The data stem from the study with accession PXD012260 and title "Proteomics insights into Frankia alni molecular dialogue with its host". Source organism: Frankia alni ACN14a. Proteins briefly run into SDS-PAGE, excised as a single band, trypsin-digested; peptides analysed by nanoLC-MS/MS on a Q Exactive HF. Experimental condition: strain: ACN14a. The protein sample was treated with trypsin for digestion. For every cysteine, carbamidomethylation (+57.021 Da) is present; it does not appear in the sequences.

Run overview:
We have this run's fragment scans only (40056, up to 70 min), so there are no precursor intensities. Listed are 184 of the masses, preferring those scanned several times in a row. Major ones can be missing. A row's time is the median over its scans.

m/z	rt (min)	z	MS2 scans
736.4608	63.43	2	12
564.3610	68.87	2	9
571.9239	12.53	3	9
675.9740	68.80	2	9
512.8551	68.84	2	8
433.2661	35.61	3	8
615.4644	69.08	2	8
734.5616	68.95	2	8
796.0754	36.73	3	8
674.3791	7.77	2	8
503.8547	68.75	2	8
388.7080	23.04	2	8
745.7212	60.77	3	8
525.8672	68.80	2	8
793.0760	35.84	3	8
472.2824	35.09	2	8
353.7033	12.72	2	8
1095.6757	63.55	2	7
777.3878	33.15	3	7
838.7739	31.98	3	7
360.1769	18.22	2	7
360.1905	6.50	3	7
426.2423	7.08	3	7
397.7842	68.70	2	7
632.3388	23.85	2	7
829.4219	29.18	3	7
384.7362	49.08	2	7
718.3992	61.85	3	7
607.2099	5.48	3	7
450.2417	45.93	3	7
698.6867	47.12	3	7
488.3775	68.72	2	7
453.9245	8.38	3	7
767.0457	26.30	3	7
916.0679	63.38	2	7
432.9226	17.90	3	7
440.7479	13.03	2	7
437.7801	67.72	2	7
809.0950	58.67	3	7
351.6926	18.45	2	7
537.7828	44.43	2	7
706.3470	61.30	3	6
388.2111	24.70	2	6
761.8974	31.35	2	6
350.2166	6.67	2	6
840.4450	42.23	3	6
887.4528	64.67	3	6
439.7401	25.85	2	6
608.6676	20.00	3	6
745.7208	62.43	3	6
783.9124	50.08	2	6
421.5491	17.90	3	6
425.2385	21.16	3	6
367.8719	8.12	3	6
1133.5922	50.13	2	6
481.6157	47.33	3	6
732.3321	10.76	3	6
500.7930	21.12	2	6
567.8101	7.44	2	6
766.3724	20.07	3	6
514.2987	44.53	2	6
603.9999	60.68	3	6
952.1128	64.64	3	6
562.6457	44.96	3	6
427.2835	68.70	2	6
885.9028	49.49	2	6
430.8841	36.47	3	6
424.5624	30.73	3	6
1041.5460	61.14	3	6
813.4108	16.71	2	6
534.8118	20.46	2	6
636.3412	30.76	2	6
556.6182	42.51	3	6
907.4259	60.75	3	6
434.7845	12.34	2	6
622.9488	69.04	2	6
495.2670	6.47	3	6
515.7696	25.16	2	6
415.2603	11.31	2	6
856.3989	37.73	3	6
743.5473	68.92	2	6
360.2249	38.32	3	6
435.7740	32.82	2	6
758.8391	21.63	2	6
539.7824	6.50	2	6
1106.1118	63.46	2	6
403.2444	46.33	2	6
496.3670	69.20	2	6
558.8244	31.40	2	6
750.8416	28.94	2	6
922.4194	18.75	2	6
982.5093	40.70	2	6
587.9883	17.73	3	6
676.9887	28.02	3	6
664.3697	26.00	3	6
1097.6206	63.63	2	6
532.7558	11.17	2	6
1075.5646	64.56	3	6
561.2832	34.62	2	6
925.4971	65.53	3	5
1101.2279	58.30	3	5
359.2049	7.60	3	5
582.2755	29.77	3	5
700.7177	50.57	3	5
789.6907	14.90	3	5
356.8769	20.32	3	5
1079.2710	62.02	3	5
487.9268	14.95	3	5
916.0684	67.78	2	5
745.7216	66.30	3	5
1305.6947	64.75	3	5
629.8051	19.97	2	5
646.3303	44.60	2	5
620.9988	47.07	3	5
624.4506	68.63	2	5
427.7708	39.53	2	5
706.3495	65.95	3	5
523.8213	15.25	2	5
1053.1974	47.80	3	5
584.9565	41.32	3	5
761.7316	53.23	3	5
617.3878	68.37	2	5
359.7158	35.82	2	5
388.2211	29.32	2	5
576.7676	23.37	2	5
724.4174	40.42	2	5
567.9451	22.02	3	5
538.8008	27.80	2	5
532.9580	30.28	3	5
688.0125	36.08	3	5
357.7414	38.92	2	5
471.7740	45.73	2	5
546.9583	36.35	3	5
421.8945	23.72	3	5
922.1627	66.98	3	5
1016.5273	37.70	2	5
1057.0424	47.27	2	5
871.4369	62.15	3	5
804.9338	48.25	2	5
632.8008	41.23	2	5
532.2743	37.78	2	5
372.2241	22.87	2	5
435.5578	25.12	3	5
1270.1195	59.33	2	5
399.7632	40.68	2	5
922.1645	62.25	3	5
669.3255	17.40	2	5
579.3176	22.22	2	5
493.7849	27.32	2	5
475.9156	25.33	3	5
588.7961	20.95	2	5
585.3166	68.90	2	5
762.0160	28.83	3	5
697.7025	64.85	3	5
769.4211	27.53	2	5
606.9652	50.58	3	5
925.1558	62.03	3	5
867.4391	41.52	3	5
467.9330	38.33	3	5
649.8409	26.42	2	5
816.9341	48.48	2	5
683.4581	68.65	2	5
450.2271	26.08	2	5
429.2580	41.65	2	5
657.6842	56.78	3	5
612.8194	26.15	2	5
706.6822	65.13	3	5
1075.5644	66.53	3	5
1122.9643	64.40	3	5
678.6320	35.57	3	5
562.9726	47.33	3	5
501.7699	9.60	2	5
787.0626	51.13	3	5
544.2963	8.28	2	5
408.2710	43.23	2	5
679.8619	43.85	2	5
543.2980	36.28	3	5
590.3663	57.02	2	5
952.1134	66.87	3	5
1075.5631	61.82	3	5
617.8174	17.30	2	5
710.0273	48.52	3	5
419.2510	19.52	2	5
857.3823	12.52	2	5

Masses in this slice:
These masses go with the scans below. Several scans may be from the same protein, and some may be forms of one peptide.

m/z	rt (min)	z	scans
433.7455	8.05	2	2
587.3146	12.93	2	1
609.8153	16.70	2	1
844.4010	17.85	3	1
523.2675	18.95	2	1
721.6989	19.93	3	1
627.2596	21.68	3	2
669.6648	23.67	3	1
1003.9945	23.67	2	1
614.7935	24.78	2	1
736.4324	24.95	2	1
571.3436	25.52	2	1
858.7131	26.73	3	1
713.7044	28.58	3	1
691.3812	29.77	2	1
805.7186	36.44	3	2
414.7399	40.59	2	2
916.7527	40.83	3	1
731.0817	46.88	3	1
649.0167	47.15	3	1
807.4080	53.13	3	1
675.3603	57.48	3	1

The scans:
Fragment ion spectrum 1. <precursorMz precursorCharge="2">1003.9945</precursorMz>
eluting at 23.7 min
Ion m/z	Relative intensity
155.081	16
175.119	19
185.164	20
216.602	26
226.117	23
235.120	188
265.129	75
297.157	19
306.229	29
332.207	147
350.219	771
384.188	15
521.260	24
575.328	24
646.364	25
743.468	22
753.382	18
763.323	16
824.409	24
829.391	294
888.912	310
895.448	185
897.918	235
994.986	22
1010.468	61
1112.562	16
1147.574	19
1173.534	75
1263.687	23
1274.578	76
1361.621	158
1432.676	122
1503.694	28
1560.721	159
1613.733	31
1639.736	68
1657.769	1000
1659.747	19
Peak assignments: 175.119 y1, 521.260 y5, 824.409 y8, 895.448 y9, 1010.468 y10, 1173.534 y11, 1274.578 y12, 1361.621 y13, 1432.676 y14, 1503.694 y15, 1560.721 y16, 1657.769 y17, 829.391 y17++, 897.918 y18++, 350.219 b3, 575.328 b6, 646.364 b7, 1639.736 y17-H2O, 888.912 y18-H2O++, 332.207 b3-H2O, 185.164 a2, 994.986 p-H2O++, 155.081 internal PG, 226.117 internal PGA, 235.120 internal HP, 297.157 internal PGAA, 384.188 internal PGAAS
Peptide call: LVHPGAASTYDATTTTTGSR
Reliability: 0.99
From: non-specific serine/threonine protein kinase (FRAAL6867, Q0RAQ0)

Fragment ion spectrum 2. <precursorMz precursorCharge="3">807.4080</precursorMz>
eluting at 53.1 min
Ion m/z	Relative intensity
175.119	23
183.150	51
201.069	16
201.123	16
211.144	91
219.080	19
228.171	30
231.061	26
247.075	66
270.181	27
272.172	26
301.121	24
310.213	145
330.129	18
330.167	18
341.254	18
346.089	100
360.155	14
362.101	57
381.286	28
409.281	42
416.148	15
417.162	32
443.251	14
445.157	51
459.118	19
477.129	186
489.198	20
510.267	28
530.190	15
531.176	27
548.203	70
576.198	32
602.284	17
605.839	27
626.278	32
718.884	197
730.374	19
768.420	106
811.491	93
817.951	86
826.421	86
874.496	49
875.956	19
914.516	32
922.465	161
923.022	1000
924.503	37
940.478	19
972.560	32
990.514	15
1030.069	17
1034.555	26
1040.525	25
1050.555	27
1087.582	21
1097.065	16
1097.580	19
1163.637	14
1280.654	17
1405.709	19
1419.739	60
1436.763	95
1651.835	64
Peak assignments: 175.119 y1, 272.172 y2, 811.491 y7, 605.839 y11++, 1436.763 y13, 718.884 y13++, 768.420 y14++, 817.951 y15++, 874.496 y16++, 923.022 y17++, 972.560 y18++, 1030.069 y19++, 1087.582 y20++, 247.075 b2, 362.101 b3, 477.129 b4, 576.198 b5, 1419.739 y13-NH3, 914.516 y17-NH3++, 459.118 b4-H2O, 219.080 a2, 548.203 a5, 183.150 internal PL-CO, 211.144 internal PL, 231.061 internal DD, 310.213 internal VPL, 330.129 internal DDV, 346.089 internal DDD, 409.281 internal VPLV, 445.157 internal DDDV, 626.278 internal PEVNAD
Peptide call: MDDDVPLVVPEVNADQLAARPR
Reliability: 0.90
From: Aspartate-semialdehyde dehydrogenase (asd, Q0RT25)
Likely co-fragmented peptide: VKLTVEVPFDELKPSLDATYR (3+, m/z 807.44): 228.171 b2, 341.254 b3, 510.267 y4, 922.465 y8, 1050.555 y9, 1163.637 y10, 1651.835 y14

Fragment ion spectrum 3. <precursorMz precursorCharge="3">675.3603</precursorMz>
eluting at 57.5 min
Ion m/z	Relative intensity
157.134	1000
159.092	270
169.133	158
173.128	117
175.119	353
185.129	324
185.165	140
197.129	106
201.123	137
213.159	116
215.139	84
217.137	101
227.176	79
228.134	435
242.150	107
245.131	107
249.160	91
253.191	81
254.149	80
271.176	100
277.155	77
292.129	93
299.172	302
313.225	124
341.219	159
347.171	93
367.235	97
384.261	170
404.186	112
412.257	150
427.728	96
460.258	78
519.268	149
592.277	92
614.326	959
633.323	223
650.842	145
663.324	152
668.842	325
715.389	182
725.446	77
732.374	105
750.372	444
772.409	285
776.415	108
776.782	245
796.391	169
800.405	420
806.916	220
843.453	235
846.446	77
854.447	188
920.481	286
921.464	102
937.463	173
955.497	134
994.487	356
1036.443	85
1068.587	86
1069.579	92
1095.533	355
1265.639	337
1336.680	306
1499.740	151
Peak assignments: 175.119 y1, 347.171 y3, 404.186 y4, 614.326 y6, 800.405 y7, 937.463 y8, 994.487 y9, 1095.533 y10, 1265.639 y12, 633.323 y12++, 1336.680 y13, 668.842 y13++, 1499.740 y14, 750.372 y14++, 806.916 y15++, 920.481 y18++, 185.129 b2, 242.150 b3, 299.172 b4, 412.257 b5, 854.447 y16-H2O++, 157.134 a2, 271.176 a4, 384.261 a5, 197.129 internal LT-H2O, 215.139 internal LT, 227.176 internal LL, 228.134 internal LGG, 249.160 internal LY-CO, 277.155 internal LY, 292.129 internal YAG, 341.219 internal LGGL, 159.092 immonium W
Peptide call: ALGGLLYAGLTGHWPLGGDR
Reliability: 0.99
From: non-specific serine/threonine protein kinase (FRAAL6867, Q0RAQ0)

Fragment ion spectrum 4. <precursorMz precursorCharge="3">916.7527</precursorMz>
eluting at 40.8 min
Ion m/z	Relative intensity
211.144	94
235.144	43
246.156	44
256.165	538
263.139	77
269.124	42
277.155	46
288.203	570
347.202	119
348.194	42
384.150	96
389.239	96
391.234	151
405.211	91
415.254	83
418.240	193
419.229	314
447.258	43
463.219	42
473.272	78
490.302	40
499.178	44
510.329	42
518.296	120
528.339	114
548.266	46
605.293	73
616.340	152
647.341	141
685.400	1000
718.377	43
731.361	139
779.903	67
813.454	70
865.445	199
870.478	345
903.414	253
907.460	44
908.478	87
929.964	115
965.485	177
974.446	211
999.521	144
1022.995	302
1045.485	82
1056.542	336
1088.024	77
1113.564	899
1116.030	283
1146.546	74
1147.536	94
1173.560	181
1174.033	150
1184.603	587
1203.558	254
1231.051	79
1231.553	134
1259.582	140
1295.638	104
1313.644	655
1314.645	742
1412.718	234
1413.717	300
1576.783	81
Peak assignments: 288.203 y2, 616.340 y6, 731.361 y7, 903.414 y9, 974.446 y10, 1045.485 y11, 1146.546 y12, 1203.558 y13, 865.445 y18++, 929.964 y19++, 965.485 y20++, 1022.995 y21++, 1116.030 y23++, 1231.051 y25++, 269.124 b4-H2O, 384.150 b5-H2O, 499.178 b6-H2O, 256.165 internal VVG, 1231.553 y25++ 13C
Peptide call: AGTGDDGEDAEATRVVGTAAGDDAAADLR picked at isotope +1
Reliability: 0.99
From: non-specific serine/threonine protein kinase (FRAAL6867, Q0RAQ0)

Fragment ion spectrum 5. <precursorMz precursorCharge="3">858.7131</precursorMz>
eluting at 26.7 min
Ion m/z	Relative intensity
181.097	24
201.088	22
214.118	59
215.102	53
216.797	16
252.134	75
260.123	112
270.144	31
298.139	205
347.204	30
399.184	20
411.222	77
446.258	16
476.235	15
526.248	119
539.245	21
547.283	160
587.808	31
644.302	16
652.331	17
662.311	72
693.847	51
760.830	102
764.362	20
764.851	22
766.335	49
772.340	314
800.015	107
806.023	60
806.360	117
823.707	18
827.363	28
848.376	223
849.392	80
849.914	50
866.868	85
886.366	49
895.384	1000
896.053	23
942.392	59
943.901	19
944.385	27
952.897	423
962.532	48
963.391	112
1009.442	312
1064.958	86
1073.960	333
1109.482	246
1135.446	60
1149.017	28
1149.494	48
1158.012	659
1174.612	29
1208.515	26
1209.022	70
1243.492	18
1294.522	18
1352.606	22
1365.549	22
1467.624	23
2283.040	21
Peak assignments: 347.204 y3, 547.283 y5, 662.311 y6, 848.376 y8, 963.391 y9, 1135.446 y11, 760.830 y15++, 866.868 y17++, 895.384 y18++, 952.897 y19++, 1009.442 y20++, 1073.960 y21++, 1109.482 y22++, 1158.012 y23++, 772.340 y23+++, 1208.515 y24++, 806.023 y24+++, 260.123 b3, 806.360 b17++, 644.302 y6-H2O, 886.366 y18-H2O++, 943.901 y19-H2O++, 944.385 y19-NH3++, 1064.958 y21-H2O++, 1149.017 y23-H2O++, 1149.494 y23-NH3++, 539.245 b6-H2O, 652.331 b7-H2O, 201.088 internal AE, 252.134 internal ATP-H2O, 270.144 internal ATP, 298.139 internal PAE, 399.184 internal TPAE, 411.222 internal PAEL, 526.248 internal PAELD, 1209.022 y24++ 13C
Peptide call: SATPAELDGPDRAGTGDDGEDAEATR
Reliability: 0.99
From: non-specific serine/threonine protein kinase (FRAAL6867, Q0RAQ0)

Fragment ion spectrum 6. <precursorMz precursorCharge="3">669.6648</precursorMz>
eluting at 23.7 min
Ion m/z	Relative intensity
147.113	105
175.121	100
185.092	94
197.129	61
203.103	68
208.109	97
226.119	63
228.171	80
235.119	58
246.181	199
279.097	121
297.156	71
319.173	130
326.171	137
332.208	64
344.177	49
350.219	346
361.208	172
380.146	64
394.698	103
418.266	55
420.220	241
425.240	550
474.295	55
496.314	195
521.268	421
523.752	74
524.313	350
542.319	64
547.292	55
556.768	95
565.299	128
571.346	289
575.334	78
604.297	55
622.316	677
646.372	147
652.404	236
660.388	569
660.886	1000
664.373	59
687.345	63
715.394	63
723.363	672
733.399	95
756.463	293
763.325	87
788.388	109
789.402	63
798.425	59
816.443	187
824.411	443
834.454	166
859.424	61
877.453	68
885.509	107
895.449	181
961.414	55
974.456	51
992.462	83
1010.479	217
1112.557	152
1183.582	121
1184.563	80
Same neutral mass as scan 1, in a different charge state and at about the same time. The peaks in common include that scan's b3, b6, b7, y1, y5, y8, y9 and y10.
Peak assignments: 175.121 y1, 319.173 y3, 420.220 y4, 521.268 y5, 622.316 y6, 723.363 y7, 824.411 y8, 895.449 y9, 1010.479 y10, 350.219 b3, 575.334 b6, 646.372 b7, 733.399 b8, 834.454 b9, 556.768 b11++, 1183.582 b12, 992.462 y10-H2O, 332.208 b3-H2O, 715.394 b8-H2O, 816.443 b9-H2O, 185.092 internal TT-H2O, 203.103 internal TT, 226.119 internal PGA, 235.119 internal HP, 279.097 internal YD, 297.156 internal PGAA, 380.146 internal TYD
Peptide call: LVHPGAASTYDATTTTTGSR
Reliability: 0.99
From: non-specific serine/threonine protein kinase (FRAAL6867, Q0RAQ0)

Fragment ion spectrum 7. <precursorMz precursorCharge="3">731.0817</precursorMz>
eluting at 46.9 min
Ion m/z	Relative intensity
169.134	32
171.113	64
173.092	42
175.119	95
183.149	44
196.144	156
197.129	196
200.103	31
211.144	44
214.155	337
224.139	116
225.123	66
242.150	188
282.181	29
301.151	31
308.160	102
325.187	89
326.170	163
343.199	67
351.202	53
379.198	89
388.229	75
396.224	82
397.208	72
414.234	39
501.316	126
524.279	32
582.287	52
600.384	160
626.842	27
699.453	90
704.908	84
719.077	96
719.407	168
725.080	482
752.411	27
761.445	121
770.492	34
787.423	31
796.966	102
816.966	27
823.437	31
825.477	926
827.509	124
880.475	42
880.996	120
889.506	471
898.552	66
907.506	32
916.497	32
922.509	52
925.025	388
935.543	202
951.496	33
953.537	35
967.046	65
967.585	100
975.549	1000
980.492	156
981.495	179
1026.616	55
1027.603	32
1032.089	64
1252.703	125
Peak assignments: 175.119 y1, 388.229 y4, 501.316 y5, 600.384 y6, 699.453 y7, 770.492 y8, 827.509 y9, 898.552 y10, 1026.616 y11, 1252.703 y13, 704.908 y14++, 761.445 y15++, 796.966 y16++, 825.477 y17++, 889.506 y18++, 925.025 y19++, 975.549 y20++, 1032.089 y21++, 242.150 b2, 343.199 b3, 414.234 b4, 816.966 y17-NH3++, 880.996 y18-NH3++, 967.046 y20-NH3++, 224.139 b2-H2O, 225.123 b2-NH3, 325.187 b3-H2O, 326.170 b3-NH3, 396.224 b4-H2O, 397.208 b4-NH3, 524.279 b5-H2O, 582.287 b6-NH3, 922.509 b9-NH3, 787.423 b16-H2O++, 214.155 a2, 725.080 p-H2O+++, 171.113 internal AV, 173.092 internal TA, 200.103 internal AQ, 301.151 internal TAQ
Peptide call: QLTAQGALRPEQAGAVVLAAAR
Reliability: 0.99
From: non-specific serine/threonine protein kinase (FRAAL6867, Q0RAQ0)

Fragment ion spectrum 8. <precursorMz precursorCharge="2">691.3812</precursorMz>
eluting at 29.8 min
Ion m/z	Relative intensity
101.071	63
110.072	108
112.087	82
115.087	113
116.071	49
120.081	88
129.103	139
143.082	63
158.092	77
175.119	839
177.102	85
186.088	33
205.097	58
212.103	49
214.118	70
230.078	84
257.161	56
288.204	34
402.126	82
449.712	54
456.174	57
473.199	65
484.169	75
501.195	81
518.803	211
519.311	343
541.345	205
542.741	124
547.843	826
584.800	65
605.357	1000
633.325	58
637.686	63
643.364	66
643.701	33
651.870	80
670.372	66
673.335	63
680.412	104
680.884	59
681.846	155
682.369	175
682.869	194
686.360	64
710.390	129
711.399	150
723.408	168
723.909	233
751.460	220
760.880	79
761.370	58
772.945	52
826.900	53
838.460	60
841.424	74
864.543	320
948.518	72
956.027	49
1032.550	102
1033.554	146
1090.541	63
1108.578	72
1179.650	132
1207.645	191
Peak assignments: 175.119 y1, 541.345 y5, 547.843 y10++, 605.357 y11++, 402.126 b4, 501.195 b5, 841.424 b8, 1108.578 b11, 1207.645 b12, 158.092 y1-NH3, 257.161 y2-NH3, 751.460 y7-NH3, 864.543 y8-NH3, 484.169 b5-NH3, 473.199 a5, 1179.650 a12, 682.869 p-NH3++, 214.118 internal NV, 230.078 internal DN, 112.087 immonium R-NH3
Peptide call: GDDNVLARPVAVR
Reliability: 0.99
From: non-specific serine/threonine protein kinase (FRAAL6867, Q0RAQ0)

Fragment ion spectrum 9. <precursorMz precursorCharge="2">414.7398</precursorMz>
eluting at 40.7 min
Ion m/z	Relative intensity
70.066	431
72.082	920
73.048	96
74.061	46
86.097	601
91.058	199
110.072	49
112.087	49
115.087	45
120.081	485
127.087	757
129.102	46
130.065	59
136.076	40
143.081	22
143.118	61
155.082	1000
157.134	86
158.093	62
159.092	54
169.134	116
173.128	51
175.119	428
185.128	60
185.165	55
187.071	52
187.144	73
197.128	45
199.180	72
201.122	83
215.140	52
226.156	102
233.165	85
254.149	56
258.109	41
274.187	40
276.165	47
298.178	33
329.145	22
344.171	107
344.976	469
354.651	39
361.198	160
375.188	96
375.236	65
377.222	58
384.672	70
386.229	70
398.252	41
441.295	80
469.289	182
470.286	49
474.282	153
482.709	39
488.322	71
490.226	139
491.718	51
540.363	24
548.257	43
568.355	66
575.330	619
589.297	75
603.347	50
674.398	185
Peak assignments: 175.119 y1, 361.198 y2, 474.282 y3, 575.330 y4, 674.398 y5, 386.229 y6++, 155.082 b2, 254.149 b3, 158.093 y1-NH3, 344.171 y2-NH3, 377.222 y6-H2O++, 127.087 a2, 226.156 a3, 169.134 internal PV-CO, 173.128 internal VT-CO, 187.144 internal TL-CO, 197.128 internal PV, 201.122 internal VT, 215.140 internal TL, 298.178 internal PVT, 70.066 immonium P, 72.082 immonium V, 74.061 immonium T, 86.097 immonium L/I, 112.087 immonium R-NH3, 159.092 immonium W
Peptide call: GPVTLWR
Reliability: 0.99
From: non-specific serine/threonine protein kinase (FRAAL6867, Q0RAQ0)

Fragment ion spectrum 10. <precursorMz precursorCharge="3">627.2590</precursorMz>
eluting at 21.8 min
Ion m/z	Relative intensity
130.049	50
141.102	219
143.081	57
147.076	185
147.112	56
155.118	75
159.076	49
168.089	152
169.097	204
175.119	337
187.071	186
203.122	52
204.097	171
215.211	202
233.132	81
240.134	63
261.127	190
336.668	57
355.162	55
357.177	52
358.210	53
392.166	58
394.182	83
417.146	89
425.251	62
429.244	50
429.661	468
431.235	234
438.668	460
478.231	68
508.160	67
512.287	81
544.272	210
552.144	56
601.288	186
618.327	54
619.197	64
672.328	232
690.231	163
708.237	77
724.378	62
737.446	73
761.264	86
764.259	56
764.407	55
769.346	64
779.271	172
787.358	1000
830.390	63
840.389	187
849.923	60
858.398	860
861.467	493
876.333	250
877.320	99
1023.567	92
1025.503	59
Peak assignments: -
Peptide call: none found

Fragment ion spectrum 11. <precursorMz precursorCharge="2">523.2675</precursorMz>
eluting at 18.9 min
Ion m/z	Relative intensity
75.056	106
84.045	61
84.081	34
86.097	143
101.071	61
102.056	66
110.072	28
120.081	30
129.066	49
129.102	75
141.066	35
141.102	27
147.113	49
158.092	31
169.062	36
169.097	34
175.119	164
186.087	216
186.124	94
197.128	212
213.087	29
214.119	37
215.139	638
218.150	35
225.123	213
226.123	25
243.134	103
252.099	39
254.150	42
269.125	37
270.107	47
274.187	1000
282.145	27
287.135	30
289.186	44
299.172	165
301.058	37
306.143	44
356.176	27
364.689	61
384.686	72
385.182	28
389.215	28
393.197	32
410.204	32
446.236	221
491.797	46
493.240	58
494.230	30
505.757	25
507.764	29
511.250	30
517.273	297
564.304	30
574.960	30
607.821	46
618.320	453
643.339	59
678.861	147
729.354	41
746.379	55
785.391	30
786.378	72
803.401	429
Peak assignments: 175.119 y1, 274.187 y2, 389.215 y3, 446.236 y4, 517.273 y5, 618.320 y6, 746.379 y7, 803.401 y8, 243.134 b2, 158.092 y1-NH3, 729.354 y7-NH3, 364.689 y7-H2O++, 785.391 y8-H2O, 786.378 y8-NH3, 393.197 y8-H2O++, 225.123 b2-H2O, 282.145 b3-H2O, 410.204 b4-H2O, 511.250 b5-H2O, 102.056 a1, 215.139 a2, 129.066 internal AG, 186.087 internal GQ, 269.125 internal GQT-H2O, 287.135 internal GQT, 299.172 internal LGQ, 84.045 immonium E-H2O, 86.097 immonium L/I, 101.071 immonium Q
Peptide call: ELGQTAGDVR
Reliability: 0.99
From: Aspartate-semialdehyde dehydrogenase (asd, Q0RT25)

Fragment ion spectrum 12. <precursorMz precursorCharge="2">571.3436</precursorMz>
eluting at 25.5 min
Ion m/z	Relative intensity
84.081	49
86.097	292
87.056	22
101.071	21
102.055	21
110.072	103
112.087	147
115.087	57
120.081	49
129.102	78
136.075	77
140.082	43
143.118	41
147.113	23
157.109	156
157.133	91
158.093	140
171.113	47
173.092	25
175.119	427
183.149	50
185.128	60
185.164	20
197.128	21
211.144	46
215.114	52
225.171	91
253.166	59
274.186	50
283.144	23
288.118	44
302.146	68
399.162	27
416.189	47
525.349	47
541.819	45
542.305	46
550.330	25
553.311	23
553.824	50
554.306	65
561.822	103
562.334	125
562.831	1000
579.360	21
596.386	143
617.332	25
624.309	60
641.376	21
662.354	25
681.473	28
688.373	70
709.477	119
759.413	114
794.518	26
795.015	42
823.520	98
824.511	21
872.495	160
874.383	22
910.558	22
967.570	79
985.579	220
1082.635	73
Peak assignments: 175.119 y1, 617.332 y6, 688.373 y7, 759.413 y8, 872.495 y9, 985.579 y10, 525.349 b5, 596.386 b6, 709.477 b7, 823.520 b8, 910.558 b9, 967.570 b10, 157.109 y1-H2O, 158.093 y1-NH3, 215.114 y2-NH3, 302.146 y3-NH3, 416.189 y4-NH3, 253.166 b2-NH3, 579.360 b6-NH3, 681.473 a7, 562.334 p-H2O++, 562.831 p-NH3++, 157.133 internal LA-CO, 185.128 internal LA, 86.097 immonium L/I, 87.056 immonium N, 112.087 immonium R-NH3
Peptide call: RLLAAAINSGR
Reliability: 0.99
From: non-specific serine/threonine protein kinase (FRAAL6867, Q0RAQ0)

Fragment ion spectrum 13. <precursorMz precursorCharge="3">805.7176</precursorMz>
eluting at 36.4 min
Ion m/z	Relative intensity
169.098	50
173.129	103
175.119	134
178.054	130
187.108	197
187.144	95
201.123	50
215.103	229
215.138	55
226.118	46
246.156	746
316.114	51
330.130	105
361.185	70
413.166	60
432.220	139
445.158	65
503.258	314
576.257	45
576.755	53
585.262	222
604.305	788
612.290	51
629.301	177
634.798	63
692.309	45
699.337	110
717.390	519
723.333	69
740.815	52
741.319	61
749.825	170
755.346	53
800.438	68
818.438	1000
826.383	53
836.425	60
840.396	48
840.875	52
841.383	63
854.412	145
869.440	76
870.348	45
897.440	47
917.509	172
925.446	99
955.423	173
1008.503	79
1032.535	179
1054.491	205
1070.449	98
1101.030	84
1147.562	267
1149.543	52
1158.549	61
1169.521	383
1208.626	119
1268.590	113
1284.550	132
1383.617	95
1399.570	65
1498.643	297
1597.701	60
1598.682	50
Peak assignments: 175.119 y1, 246.156 y2, 361.185 y3, 432.220 y4, 503.258 y5, 604.305 y6, 717.390 y7, 818.438 y8, 917.509 y9, 1032.535 y10, 1147.562 y11, 1101.030 y21++, 1158.549 y22++, 215.103 b2, 629.301 b6, 854.412 b8, 925.446 b9, 1054.491 b10, 1169.521 b11, 585.262 b11++, 1268.590 b12, 634.798 b12++, 1383.617 b13, 692.309 b13++, 1498.643 b14, 749.825 b14++, 1597.701 b15, 1149.543 y22-H2O++, 576.257 b11-H2O++, 576.755 b11-NH3++, 740.815 b14-H2O++, 840.875 b16-H2O++, 187.108 a2, 173.129 internal VT-CO, 187.144 internal TL-CO, 201.123 internal VT, 215.138 internal TL, 226.118 internal PQ, 316.114 internal AED, 330.130 internal DVD, 445.158 internal DVDD, 741.319 b14-H2O++ 13C, 841.383 b16-H2O++ 13C
Peptide call: VDGSNRPQAEDVDDVTLTAADAR
Reliability: 0.99
From: non-specific serine/threonine protein kinase (FRAAL6867, Q0RAQ0)

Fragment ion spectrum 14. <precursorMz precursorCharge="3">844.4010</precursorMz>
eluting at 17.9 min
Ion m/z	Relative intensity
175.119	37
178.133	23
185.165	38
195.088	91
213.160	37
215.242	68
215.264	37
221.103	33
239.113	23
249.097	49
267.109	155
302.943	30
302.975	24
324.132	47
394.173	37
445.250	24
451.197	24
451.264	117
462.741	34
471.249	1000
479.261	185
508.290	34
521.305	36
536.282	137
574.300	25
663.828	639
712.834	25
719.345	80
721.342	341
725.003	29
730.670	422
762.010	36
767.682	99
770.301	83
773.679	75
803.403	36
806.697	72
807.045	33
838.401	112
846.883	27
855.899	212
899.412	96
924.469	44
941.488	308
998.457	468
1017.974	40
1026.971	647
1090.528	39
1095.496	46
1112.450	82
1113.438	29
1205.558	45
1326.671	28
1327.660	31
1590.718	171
Peak assignments: 175.119 y1, 445.250 y4, 574.300 y5, 941.488 y8, 471.249 y8++, 1326.671 y13, 663.828 y13++, 721.342 y14++, 855.899 y17++, 899.412 y18++, 998.457 y20++, 1026.971 y21++, 1095.496 y22++, 730.670 y22+++, 773.679 y23+++, 213.160 b2, 479.261 b4, 536.282 b5, 1090.528 b11, 1205.558 b12, 1590.718 b17, 924.469 y8-NH3, 462.741 y8-NH3++, 712.834 y14-NH3++, 846.883 y17-H2O++, 1017.974 y21-H2O++, 803.403 b8-H2O, 185.165 a2, 451.264 a4, 508.290 a5, 838.401 p-H2O+++, 195.088 internal HG, 239.113 internal EH-CO, 249.097 internal EH-H2O, 267.109 internal EH, 324.132 internal EHG
Peptide call: IVEHGPTSPGDN[+0.9840]GAAADPNREQAAR
Reliability: 0.99
From: non-specific serine/threonine protein kinase (FRAAL6867, Q0RAQ0)

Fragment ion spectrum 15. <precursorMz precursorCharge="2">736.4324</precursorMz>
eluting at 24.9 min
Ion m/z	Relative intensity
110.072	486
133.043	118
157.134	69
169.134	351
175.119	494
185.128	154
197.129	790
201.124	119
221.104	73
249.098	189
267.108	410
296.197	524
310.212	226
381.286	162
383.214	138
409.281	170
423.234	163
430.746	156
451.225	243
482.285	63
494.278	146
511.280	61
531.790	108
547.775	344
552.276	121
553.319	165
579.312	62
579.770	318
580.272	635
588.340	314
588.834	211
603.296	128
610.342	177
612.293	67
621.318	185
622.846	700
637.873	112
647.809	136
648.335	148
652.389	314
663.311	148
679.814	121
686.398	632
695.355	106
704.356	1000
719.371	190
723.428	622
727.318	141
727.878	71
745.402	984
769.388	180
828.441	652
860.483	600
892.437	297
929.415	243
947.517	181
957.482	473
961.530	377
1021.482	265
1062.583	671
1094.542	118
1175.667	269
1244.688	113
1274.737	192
Peak assignments: 175.119 y1, 383.214 y3, 482.285 y4, 553.319 y5, 652.389 y6, 723.428 y7, 860.483 y8, 430.746 y8++, 961.530 y9, 1062.583 y10, 531.790 y10++, 1175.667 y11, 588.340 y11++, 1274.737 y12, 637.873 y12++, 686.398 y13++, 197.129 b2, 296.197 b3, 409.281 b4, 169.134 a2, 381.286 a4, 310.212 internal PVI, 110.072 immonium H
Peptide call: VPVITTHAVAVHAR picked at isotope +1
Reliability: 0.99
From: Aspartate-semialdehyde dehydrogenase (asd, Q0RT25)

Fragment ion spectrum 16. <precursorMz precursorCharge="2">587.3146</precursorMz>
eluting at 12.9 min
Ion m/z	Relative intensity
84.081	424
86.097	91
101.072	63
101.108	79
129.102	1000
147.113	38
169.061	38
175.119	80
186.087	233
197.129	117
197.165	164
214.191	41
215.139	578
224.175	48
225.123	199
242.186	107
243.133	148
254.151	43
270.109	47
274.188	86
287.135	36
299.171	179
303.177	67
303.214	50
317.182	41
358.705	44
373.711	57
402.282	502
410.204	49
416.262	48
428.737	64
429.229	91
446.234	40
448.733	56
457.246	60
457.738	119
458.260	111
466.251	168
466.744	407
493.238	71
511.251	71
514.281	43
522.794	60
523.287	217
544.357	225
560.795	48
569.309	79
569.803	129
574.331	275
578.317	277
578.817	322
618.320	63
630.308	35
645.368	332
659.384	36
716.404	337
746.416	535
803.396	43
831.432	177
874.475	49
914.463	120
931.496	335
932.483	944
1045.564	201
Relative to scan 11, this peptide measures about 128.09 Da heavier. The peaks in common include scan 11's b2. Moved by the same mass: scan 11's y1 to 303.214 (y2 here), y2 to 402.282 (y3 here), y4 to 574.331 (y5 here), y5 to 645.368 (y6 here), y6 to 746.416 (y7 here).
Peak assignments: 147.113 y1, 303.214 y2, 402.282 y3, 574.331 y5, 645.368 y6, 746.416 y7, 373.711 y7++, 874.475 y8, 931.496 y9, 466.251 y9++, 522.794 y10++, 243.133 b2, 129.102 y1-H2O, 428.737 y8-H2O++, 429.229 y8-NH3++, 914.463 y9-NH3, 457.246 y9-H2O++, 457.738 y9-NH3++, 514.281 y10-NH3++, 225.123 b2-H2O, 410.204 b4-H2O, 511.251 b5-H2O, 215.139 a2, 287.135 internal GQT, 299.171 internal LGQ, 84.081 immonium K-NH3, 86.097 immonium L/I, 101.072 immonium Q, 101.108 immonium K
Peptide call: ELGQTAGDVRK
Reliability: 0.99
From: Aspartate-semialdehyde dehydrogenase (asd, Q0RT25)
Likely co-fragmented peptide: KITDGDKLAGR (2+, m/z 587.33): 175.119 y1, 242.186 b2, 303.177 y3, 416.262 y4, 458.260 b4, 544.357 y5, 630.308 b6, 659.384 y6, 716.404 y7, 831.432 y8, 932.483 y9, 1045.564 y10

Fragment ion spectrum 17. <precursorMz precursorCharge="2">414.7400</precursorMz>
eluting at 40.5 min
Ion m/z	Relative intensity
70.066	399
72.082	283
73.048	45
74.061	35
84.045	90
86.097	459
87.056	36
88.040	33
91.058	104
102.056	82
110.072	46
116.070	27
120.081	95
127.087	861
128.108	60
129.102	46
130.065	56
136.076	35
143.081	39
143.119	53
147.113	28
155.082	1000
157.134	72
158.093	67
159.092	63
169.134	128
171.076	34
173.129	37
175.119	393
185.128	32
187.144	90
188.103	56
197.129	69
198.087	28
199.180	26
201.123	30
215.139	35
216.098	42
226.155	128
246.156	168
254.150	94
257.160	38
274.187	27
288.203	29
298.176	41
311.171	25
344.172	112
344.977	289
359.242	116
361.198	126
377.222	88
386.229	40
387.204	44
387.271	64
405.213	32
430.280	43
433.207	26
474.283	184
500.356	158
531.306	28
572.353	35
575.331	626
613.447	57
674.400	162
Same precursor as scan 9 and at about the same time. Shared peaks include scan 9's b2, b3, y1, y2, y3, y4, y5 and y6++.
Peak assignments: 175.119 y1, 361.198 y2, 474.283 y3, 575.331 y4, 674.400 y5, 386.229 y6++, 155.082 b2, 254.150 b3, 158.093 y1-NH3, 344.172 y2-NH3, 377.222 y6-H2O++, 127.087 a2, 226.155 a3, 169.134 internal PV-CO, 173.129 internal VT-CO, 187.144 internal TL-CO, 197.129 internal PV, 201.123 internal VT, 215.139 internal TL, 298.176 internal PVT, 70.066 immonium P, 72.082 immonium V, 74.061 immonium T, 86.097 immonium L/I, 159.092 immonium W
Peptide call: GPVTLWR
Reliability: 0.99
From: non-specific serine/threonine protein kinase (FRAAL6867, Q0RAQ0)

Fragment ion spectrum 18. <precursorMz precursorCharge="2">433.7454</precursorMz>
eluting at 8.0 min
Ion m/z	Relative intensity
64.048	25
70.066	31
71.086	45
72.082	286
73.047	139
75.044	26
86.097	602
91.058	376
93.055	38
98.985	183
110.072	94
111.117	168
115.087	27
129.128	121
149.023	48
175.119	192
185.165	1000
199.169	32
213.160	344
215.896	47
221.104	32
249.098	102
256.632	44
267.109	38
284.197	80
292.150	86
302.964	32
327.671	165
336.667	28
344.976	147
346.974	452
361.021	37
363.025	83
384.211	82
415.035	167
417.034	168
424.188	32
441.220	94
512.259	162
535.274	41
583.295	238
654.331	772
Peak assignments: 175.119 y1, 441.220 y3, 512.259 y4, 256.632 y4++, 583.295 y5, 292.150 y5++, 654.331 y6, 327.671 y6++, 384.211 y7++, 213.160 b2, 284.197 b3, 424.188 y3-NH3, 185.165 a2, 249.098 internal HE-H2O, 267.109 internal HE, 72.082 immonium V, 86.097 immonium L/I, 110.072 immonium H
Peptide call: VIAAAHER
Reliability: 0.99
From: non-specific serine/threonine protein kinase (FRAAL6867, Q0RAQ0)

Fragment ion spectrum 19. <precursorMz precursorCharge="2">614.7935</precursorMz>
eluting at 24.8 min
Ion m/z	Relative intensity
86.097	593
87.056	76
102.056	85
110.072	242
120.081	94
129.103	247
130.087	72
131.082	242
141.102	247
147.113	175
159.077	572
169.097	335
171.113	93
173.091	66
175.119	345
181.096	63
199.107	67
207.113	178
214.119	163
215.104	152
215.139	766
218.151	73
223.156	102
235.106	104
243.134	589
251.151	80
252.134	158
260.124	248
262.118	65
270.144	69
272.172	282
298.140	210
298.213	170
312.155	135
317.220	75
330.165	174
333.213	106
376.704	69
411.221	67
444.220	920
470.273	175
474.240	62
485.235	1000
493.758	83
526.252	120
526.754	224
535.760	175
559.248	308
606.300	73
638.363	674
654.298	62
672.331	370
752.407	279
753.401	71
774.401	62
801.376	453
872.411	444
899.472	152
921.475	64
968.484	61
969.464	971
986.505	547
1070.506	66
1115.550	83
Peak assignments: 175.119 y1, 444.220 y4, 559.248 y5, 672.331 y6, 801.376 y7, 872.411 y8, 969.464 y9, 485.235 y9++, 1070.506 y10, 535.760 y10++, 159.077 b2, 260.124 b3, 526.754 y10-H2O++, 131.082 a2, 141.102 internal PA-CO, 169.097 internal PA, 171.113 internal TP-CO, 173.091 internal AT, 181.096 internal TP-H2O, 199.107 internal TP, 252.134 internal ATP-H2O, 270.144 internal ATP, 298.140 internal PAE, 411.221 internal PAEL, 526.252 internal PAELD, 86.097 immonium L/I, 102.056 immonium E
Peptide call: SATPAELDGPDR
Reliability: 0.99
From: non-specific serine/threonine protein kinase (FRAAL6867, Q0RAQ0)
Likely co-fragmented peptide: LESFNPAHSVK (2+, m/z 614.82): 147.113 y1, 243.134 b2, 330.165 b3, 333.213 y3, 470.273 y4, 638.363 y6, 752.407 y7, 899.472 y8, 986.505 y9, 1115.550 y10

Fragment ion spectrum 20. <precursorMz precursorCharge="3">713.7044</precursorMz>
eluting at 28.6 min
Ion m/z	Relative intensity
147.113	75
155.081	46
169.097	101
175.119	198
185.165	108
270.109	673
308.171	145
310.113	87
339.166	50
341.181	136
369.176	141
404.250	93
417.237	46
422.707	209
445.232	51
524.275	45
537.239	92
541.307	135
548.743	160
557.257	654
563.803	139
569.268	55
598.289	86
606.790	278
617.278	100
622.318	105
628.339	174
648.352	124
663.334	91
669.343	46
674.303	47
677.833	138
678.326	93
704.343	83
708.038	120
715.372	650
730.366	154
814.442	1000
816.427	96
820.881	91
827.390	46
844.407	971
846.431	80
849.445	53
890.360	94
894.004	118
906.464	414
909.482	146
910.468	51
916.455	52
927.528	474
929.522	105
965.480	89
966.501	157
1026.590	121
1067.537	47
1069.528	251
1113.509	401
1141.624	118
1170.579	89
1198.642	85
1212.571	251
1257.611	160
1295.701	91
Peak assignments: 147.113 y1, 404.250 y4, 541.307 y5, 628.339 y6, 715.372 y7, 814.442 y8, 927.528 y9, 1026.590 y10, 1141.624 y11, 1198.642 y12, 1295.701 y13, 648.352 y13++, 308.171 b3, 445.232 b4, 617.278 b6, 730.366 b7, 844.407 b8, 422.707 b8++, 1113.509 b11, 557.257 b11++, 1212.571 b12, 606.790 b12++, 663.334 b13++, 548.743 b11-NH3++, 417.237 a4, 155.081 internal PG, 270.109 internal PGD, 310.113 internal HGD, 369.176 internal PGDV
Peptide call: GIHHGDLNPGDVIVSSHGTVK
Reliability: 0.99
From: non-specific serine/threonine protein kinase (FRAAL6867, Q0RAQ0)

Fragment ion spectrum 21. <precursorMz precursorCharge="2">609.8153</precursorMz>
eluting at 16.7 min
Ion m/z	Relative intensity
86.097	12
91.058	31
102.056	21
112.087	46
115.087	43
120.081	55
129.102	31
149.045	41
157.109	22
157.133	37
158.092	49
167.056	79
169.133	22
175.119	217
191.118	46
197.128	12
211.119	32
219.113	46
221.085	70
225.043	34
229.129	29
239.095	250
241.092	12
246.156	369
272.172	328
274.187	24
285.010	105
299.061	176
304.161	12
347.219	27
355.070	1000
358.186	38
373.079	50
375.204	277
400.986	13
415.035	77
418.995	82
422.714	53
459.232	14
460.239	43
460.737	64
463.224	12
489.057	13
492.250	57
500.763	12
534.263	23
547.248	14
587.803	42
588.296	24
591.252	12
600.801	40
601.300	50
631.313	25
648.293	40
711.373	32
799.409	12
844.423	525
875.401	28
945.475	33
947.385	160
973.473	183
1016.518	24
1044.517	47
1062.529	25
Peak assignments: 175.119 y1, 246.156 y2, 547.248 y5, 648.293 y6, 500.763 y9++, 219.113 b2, 973.473 b9, 1044.517 b10, 157.109 y1-H2O, 158.092 y1-NH3, 229.129 y2-NH3, 492.250 y9-NH3++, 358.186 b3-NH3, 191.118 a2, 347.219 a3, 945.475 a9, 1016.518 a10, 601.300 p-NH3++, 169.133 internal PV-CO, 197.128 internal PV, 102.056 immonium E, 112.087 immonium R-NH3, 120.081 immonium F
Peptide call: FARPVTGDEAR
Reliability: 0.99
From: Aspartate-semialdehyde dehydrogenase (asd, Q0RT25)

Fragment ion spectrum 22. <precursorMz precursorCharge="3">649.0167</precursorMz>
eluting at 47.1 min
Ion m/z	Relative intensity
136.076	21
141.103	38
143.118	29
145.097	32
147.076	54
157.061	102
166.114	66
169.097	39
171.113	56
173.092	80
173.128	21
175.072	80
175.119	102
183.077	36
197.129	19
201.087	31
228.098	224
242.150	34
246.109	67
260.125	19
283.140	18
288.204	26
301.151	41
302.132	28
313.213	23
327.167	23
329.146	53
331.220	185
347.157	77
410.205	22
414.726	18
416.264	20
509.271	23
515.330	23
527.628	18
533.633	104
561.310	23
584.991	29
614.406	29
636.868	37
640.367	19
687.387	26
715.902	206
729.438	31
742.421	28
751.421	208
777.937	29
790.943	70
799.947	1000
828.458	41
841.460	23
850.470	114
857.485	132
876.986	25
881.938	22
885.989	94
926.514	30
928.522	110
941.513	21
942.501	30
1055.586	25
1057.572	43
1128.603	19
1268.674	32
Peak assignments: 175.119 y1, 331.220 y2, 166.114 y2++, 636.868 y11++, 687.387 y12++, 715.902 y13++, 751.421 y14++, 799.947 y15++, 850.470 y16++, 885.989 y17++, 175.072 b2, 246.109 b3, 347.157 b4, 742.421 y6-NH3, 941.513 y8-H2O, 942.501 y8-NH3, 1055.586 y9-NH3, 790.943 y15-H2O++, 841.460 y16-H2O++, 876.986 y17-H2O++, 157.061 b2-H2O, 228.098 b3-H2O, 329.146 b4-H2O, 147.076 a2, 141.103 internal PA-CO, 145.097 internal AT-CO, 169.097 internal PA, 173.092 internal AT, 183.077 internal AE-H2O, 201.087 internal AE, 260.125 internal SAT, 302.132 internal AET, 327.167 internal TPAG
Peptide call: SSATPAGTTVLAETVLDRR
Reliability: 0.99
From: non-specific serine/threonine protein kinase (FRAAL6867, Q0RAQ0)
Likely co-fragmented peptide: GLAEAGADVVLGAR (2+, m/z 649.86): 171.113 b2, 242.150 b3, 416.264 y4, 515.330 y5, 857.485 y9, 928.522 y10, 1128.603 y12

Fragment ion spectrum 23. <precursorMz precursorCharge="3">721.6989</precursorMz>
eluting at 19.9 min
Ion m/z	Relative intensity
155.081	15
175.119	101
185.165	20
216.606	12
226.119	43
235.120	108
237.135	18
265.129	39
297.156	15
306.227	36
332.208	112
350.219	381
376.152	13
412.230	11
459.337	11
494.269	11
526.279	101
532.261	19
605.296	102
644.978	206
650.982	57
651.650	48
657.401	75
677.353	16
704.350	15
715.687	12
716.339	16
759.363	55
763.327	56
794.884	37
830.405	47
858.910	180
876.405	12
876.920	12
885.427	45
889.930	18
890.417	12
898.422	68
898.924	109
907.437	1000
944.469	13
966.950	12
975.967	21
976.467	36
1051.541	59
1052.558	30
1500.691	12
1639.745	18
Against scan 1, the neutral mass is about 156.10 Da heavier. The peaks in common include scan 1's b3 and y1. Moved by the same mass, divided by the ion's charge: scan 1's y9 to 1051.541 (y10 here), y17++ to 907.437 (y18++ here), y18++ to 975.967 (y19++ here).
Peak assignments: 175.119 y1, 1051.541 y10, 526.279 y10++, 759.363 y14++, 794.884 y15++, 830.405 y16++, 858.910 y17++, 907.437 y18++, 605.296 y18+++, 975.967 y19++, 650.982 y19+++, 350.219 b3, 1500.691 y14-NH3, 898.924 y18-NH3++, 332.208 b3-H2O, 185.165 a2, 715.687 p-H2O+++, 155.081 internal PG, 226.119 internal PGA, 235.120 internal HP, 237.135 internal VH, 297.156 internal PGAA, 976.467 y19++ 13C
Peptide call: LVHPGAASTYDATTTTTGSRR
Reliability: 0.90
From: non-specific serine/threonine protein kinase (FRAAL6867, Q0RAQ0)

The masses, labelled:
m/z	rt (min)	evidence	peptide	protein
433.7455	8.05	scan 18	VIAAAHER	non-specific serine/threonine protein kinase (Q0RAQ0)
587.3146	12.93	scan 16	ELGQTAGDVRK	asd
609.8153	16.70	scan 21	FARPVTGDEAR	asd
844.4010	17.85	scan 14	IVEHGPTSPGDN[+0.9840]GAAADPNREQAAR	non-specific serine/threonine protein kinase (Q0RAQ0)
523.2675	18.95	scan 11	ELGQTAGDVR	asd
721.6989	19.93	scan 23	LVHPGAASTYDATTTTTGSRR	non-specific serine/threonine protein kinase (Q0RAQ0)
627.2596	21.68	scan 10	unassigned	-
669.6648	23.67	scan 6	LVHPGAASTYDATTTTTGSR	non-specific serine/threonine protein kinase (Q0RAQ0)
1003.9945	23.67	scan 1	LVHPGAASTYDATTTTTGSR	non-specific serine/threonine protein kinase (Q0RAQ0)
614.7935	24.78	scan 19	SATPAELDGPDR	non-specific serine/threonine protein kinase (Q0RAQ0)
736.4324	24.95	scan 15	VPVITTHAVAVHAR picked at isotope +1	asd
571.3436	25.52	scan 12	RLLAAAINSGR	non-specific serine/threonine protein kinase (Q0RAQ0)
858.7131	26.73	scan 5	SATPAELDGPDRAGTGDDGEDAEATR	non-specific serine/threonine protein kinase (Q0RAQ0)
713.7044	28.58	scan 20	GIHHGDLNPGDVIVSSHGTVK	non-specific serine/threonine protein kinase (Q0RAQ0)
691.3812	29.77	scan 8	GDDNVLARPVAVR	non-specific serine/threonine protein kinase (Q0RAQ0)
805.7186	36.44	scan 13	VDGSNRPQAEDVDDVTLTAADAR	non-specific serine/threonine protein kinase (Q0RAQ0)
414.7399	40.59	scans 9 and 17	GPVTLWR	non-specific serine/threonine protein kinase (Q0RAQ0)
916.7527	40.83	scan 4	AGTGDDGEDAEATRVVGTAAGDDAAADLR picked at isotope +1	non-specific serine/threonine protein kinase (Q0RAQ0)
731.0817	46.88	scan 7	QLTAQGALRPEQAGAVVLAAAR	non-specific serine/threonine protein kinase (Q0RAQ0)
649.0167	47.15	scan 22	SSATPAGTTVLAETVLDRR	non-specific serine/threonine protein kinase (Q0RAQ0)
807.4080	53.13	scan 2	MDDDVPLVVPEVNADQLAARPR	asd
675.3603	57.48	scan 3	ALGGLLYAGLTGHWPLGGDR	non-specific serine/threonine protein kinase (Q0RAQ0)

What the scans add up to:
- Scans 1, 3, 4, 5, 6, 7, 8, 9, 12, 13, 14, 17, 18, 19, 20, 22 and 23: 15 peptides of non-specific serine/threonine protein kinase (FRAAL6867, Q0RAQ0). These scans cover residues 8-49, 60-136, 152-202 and 218-278 of its 673 residues.
- Scans 2, 11, 15, 16 and 21: 5 peptides of Aspartate-semialdehyde dehydrogenase (asd, Q0RT25). These scans cover residues 94-115, 175-185 and 244-268 of its 352 residues.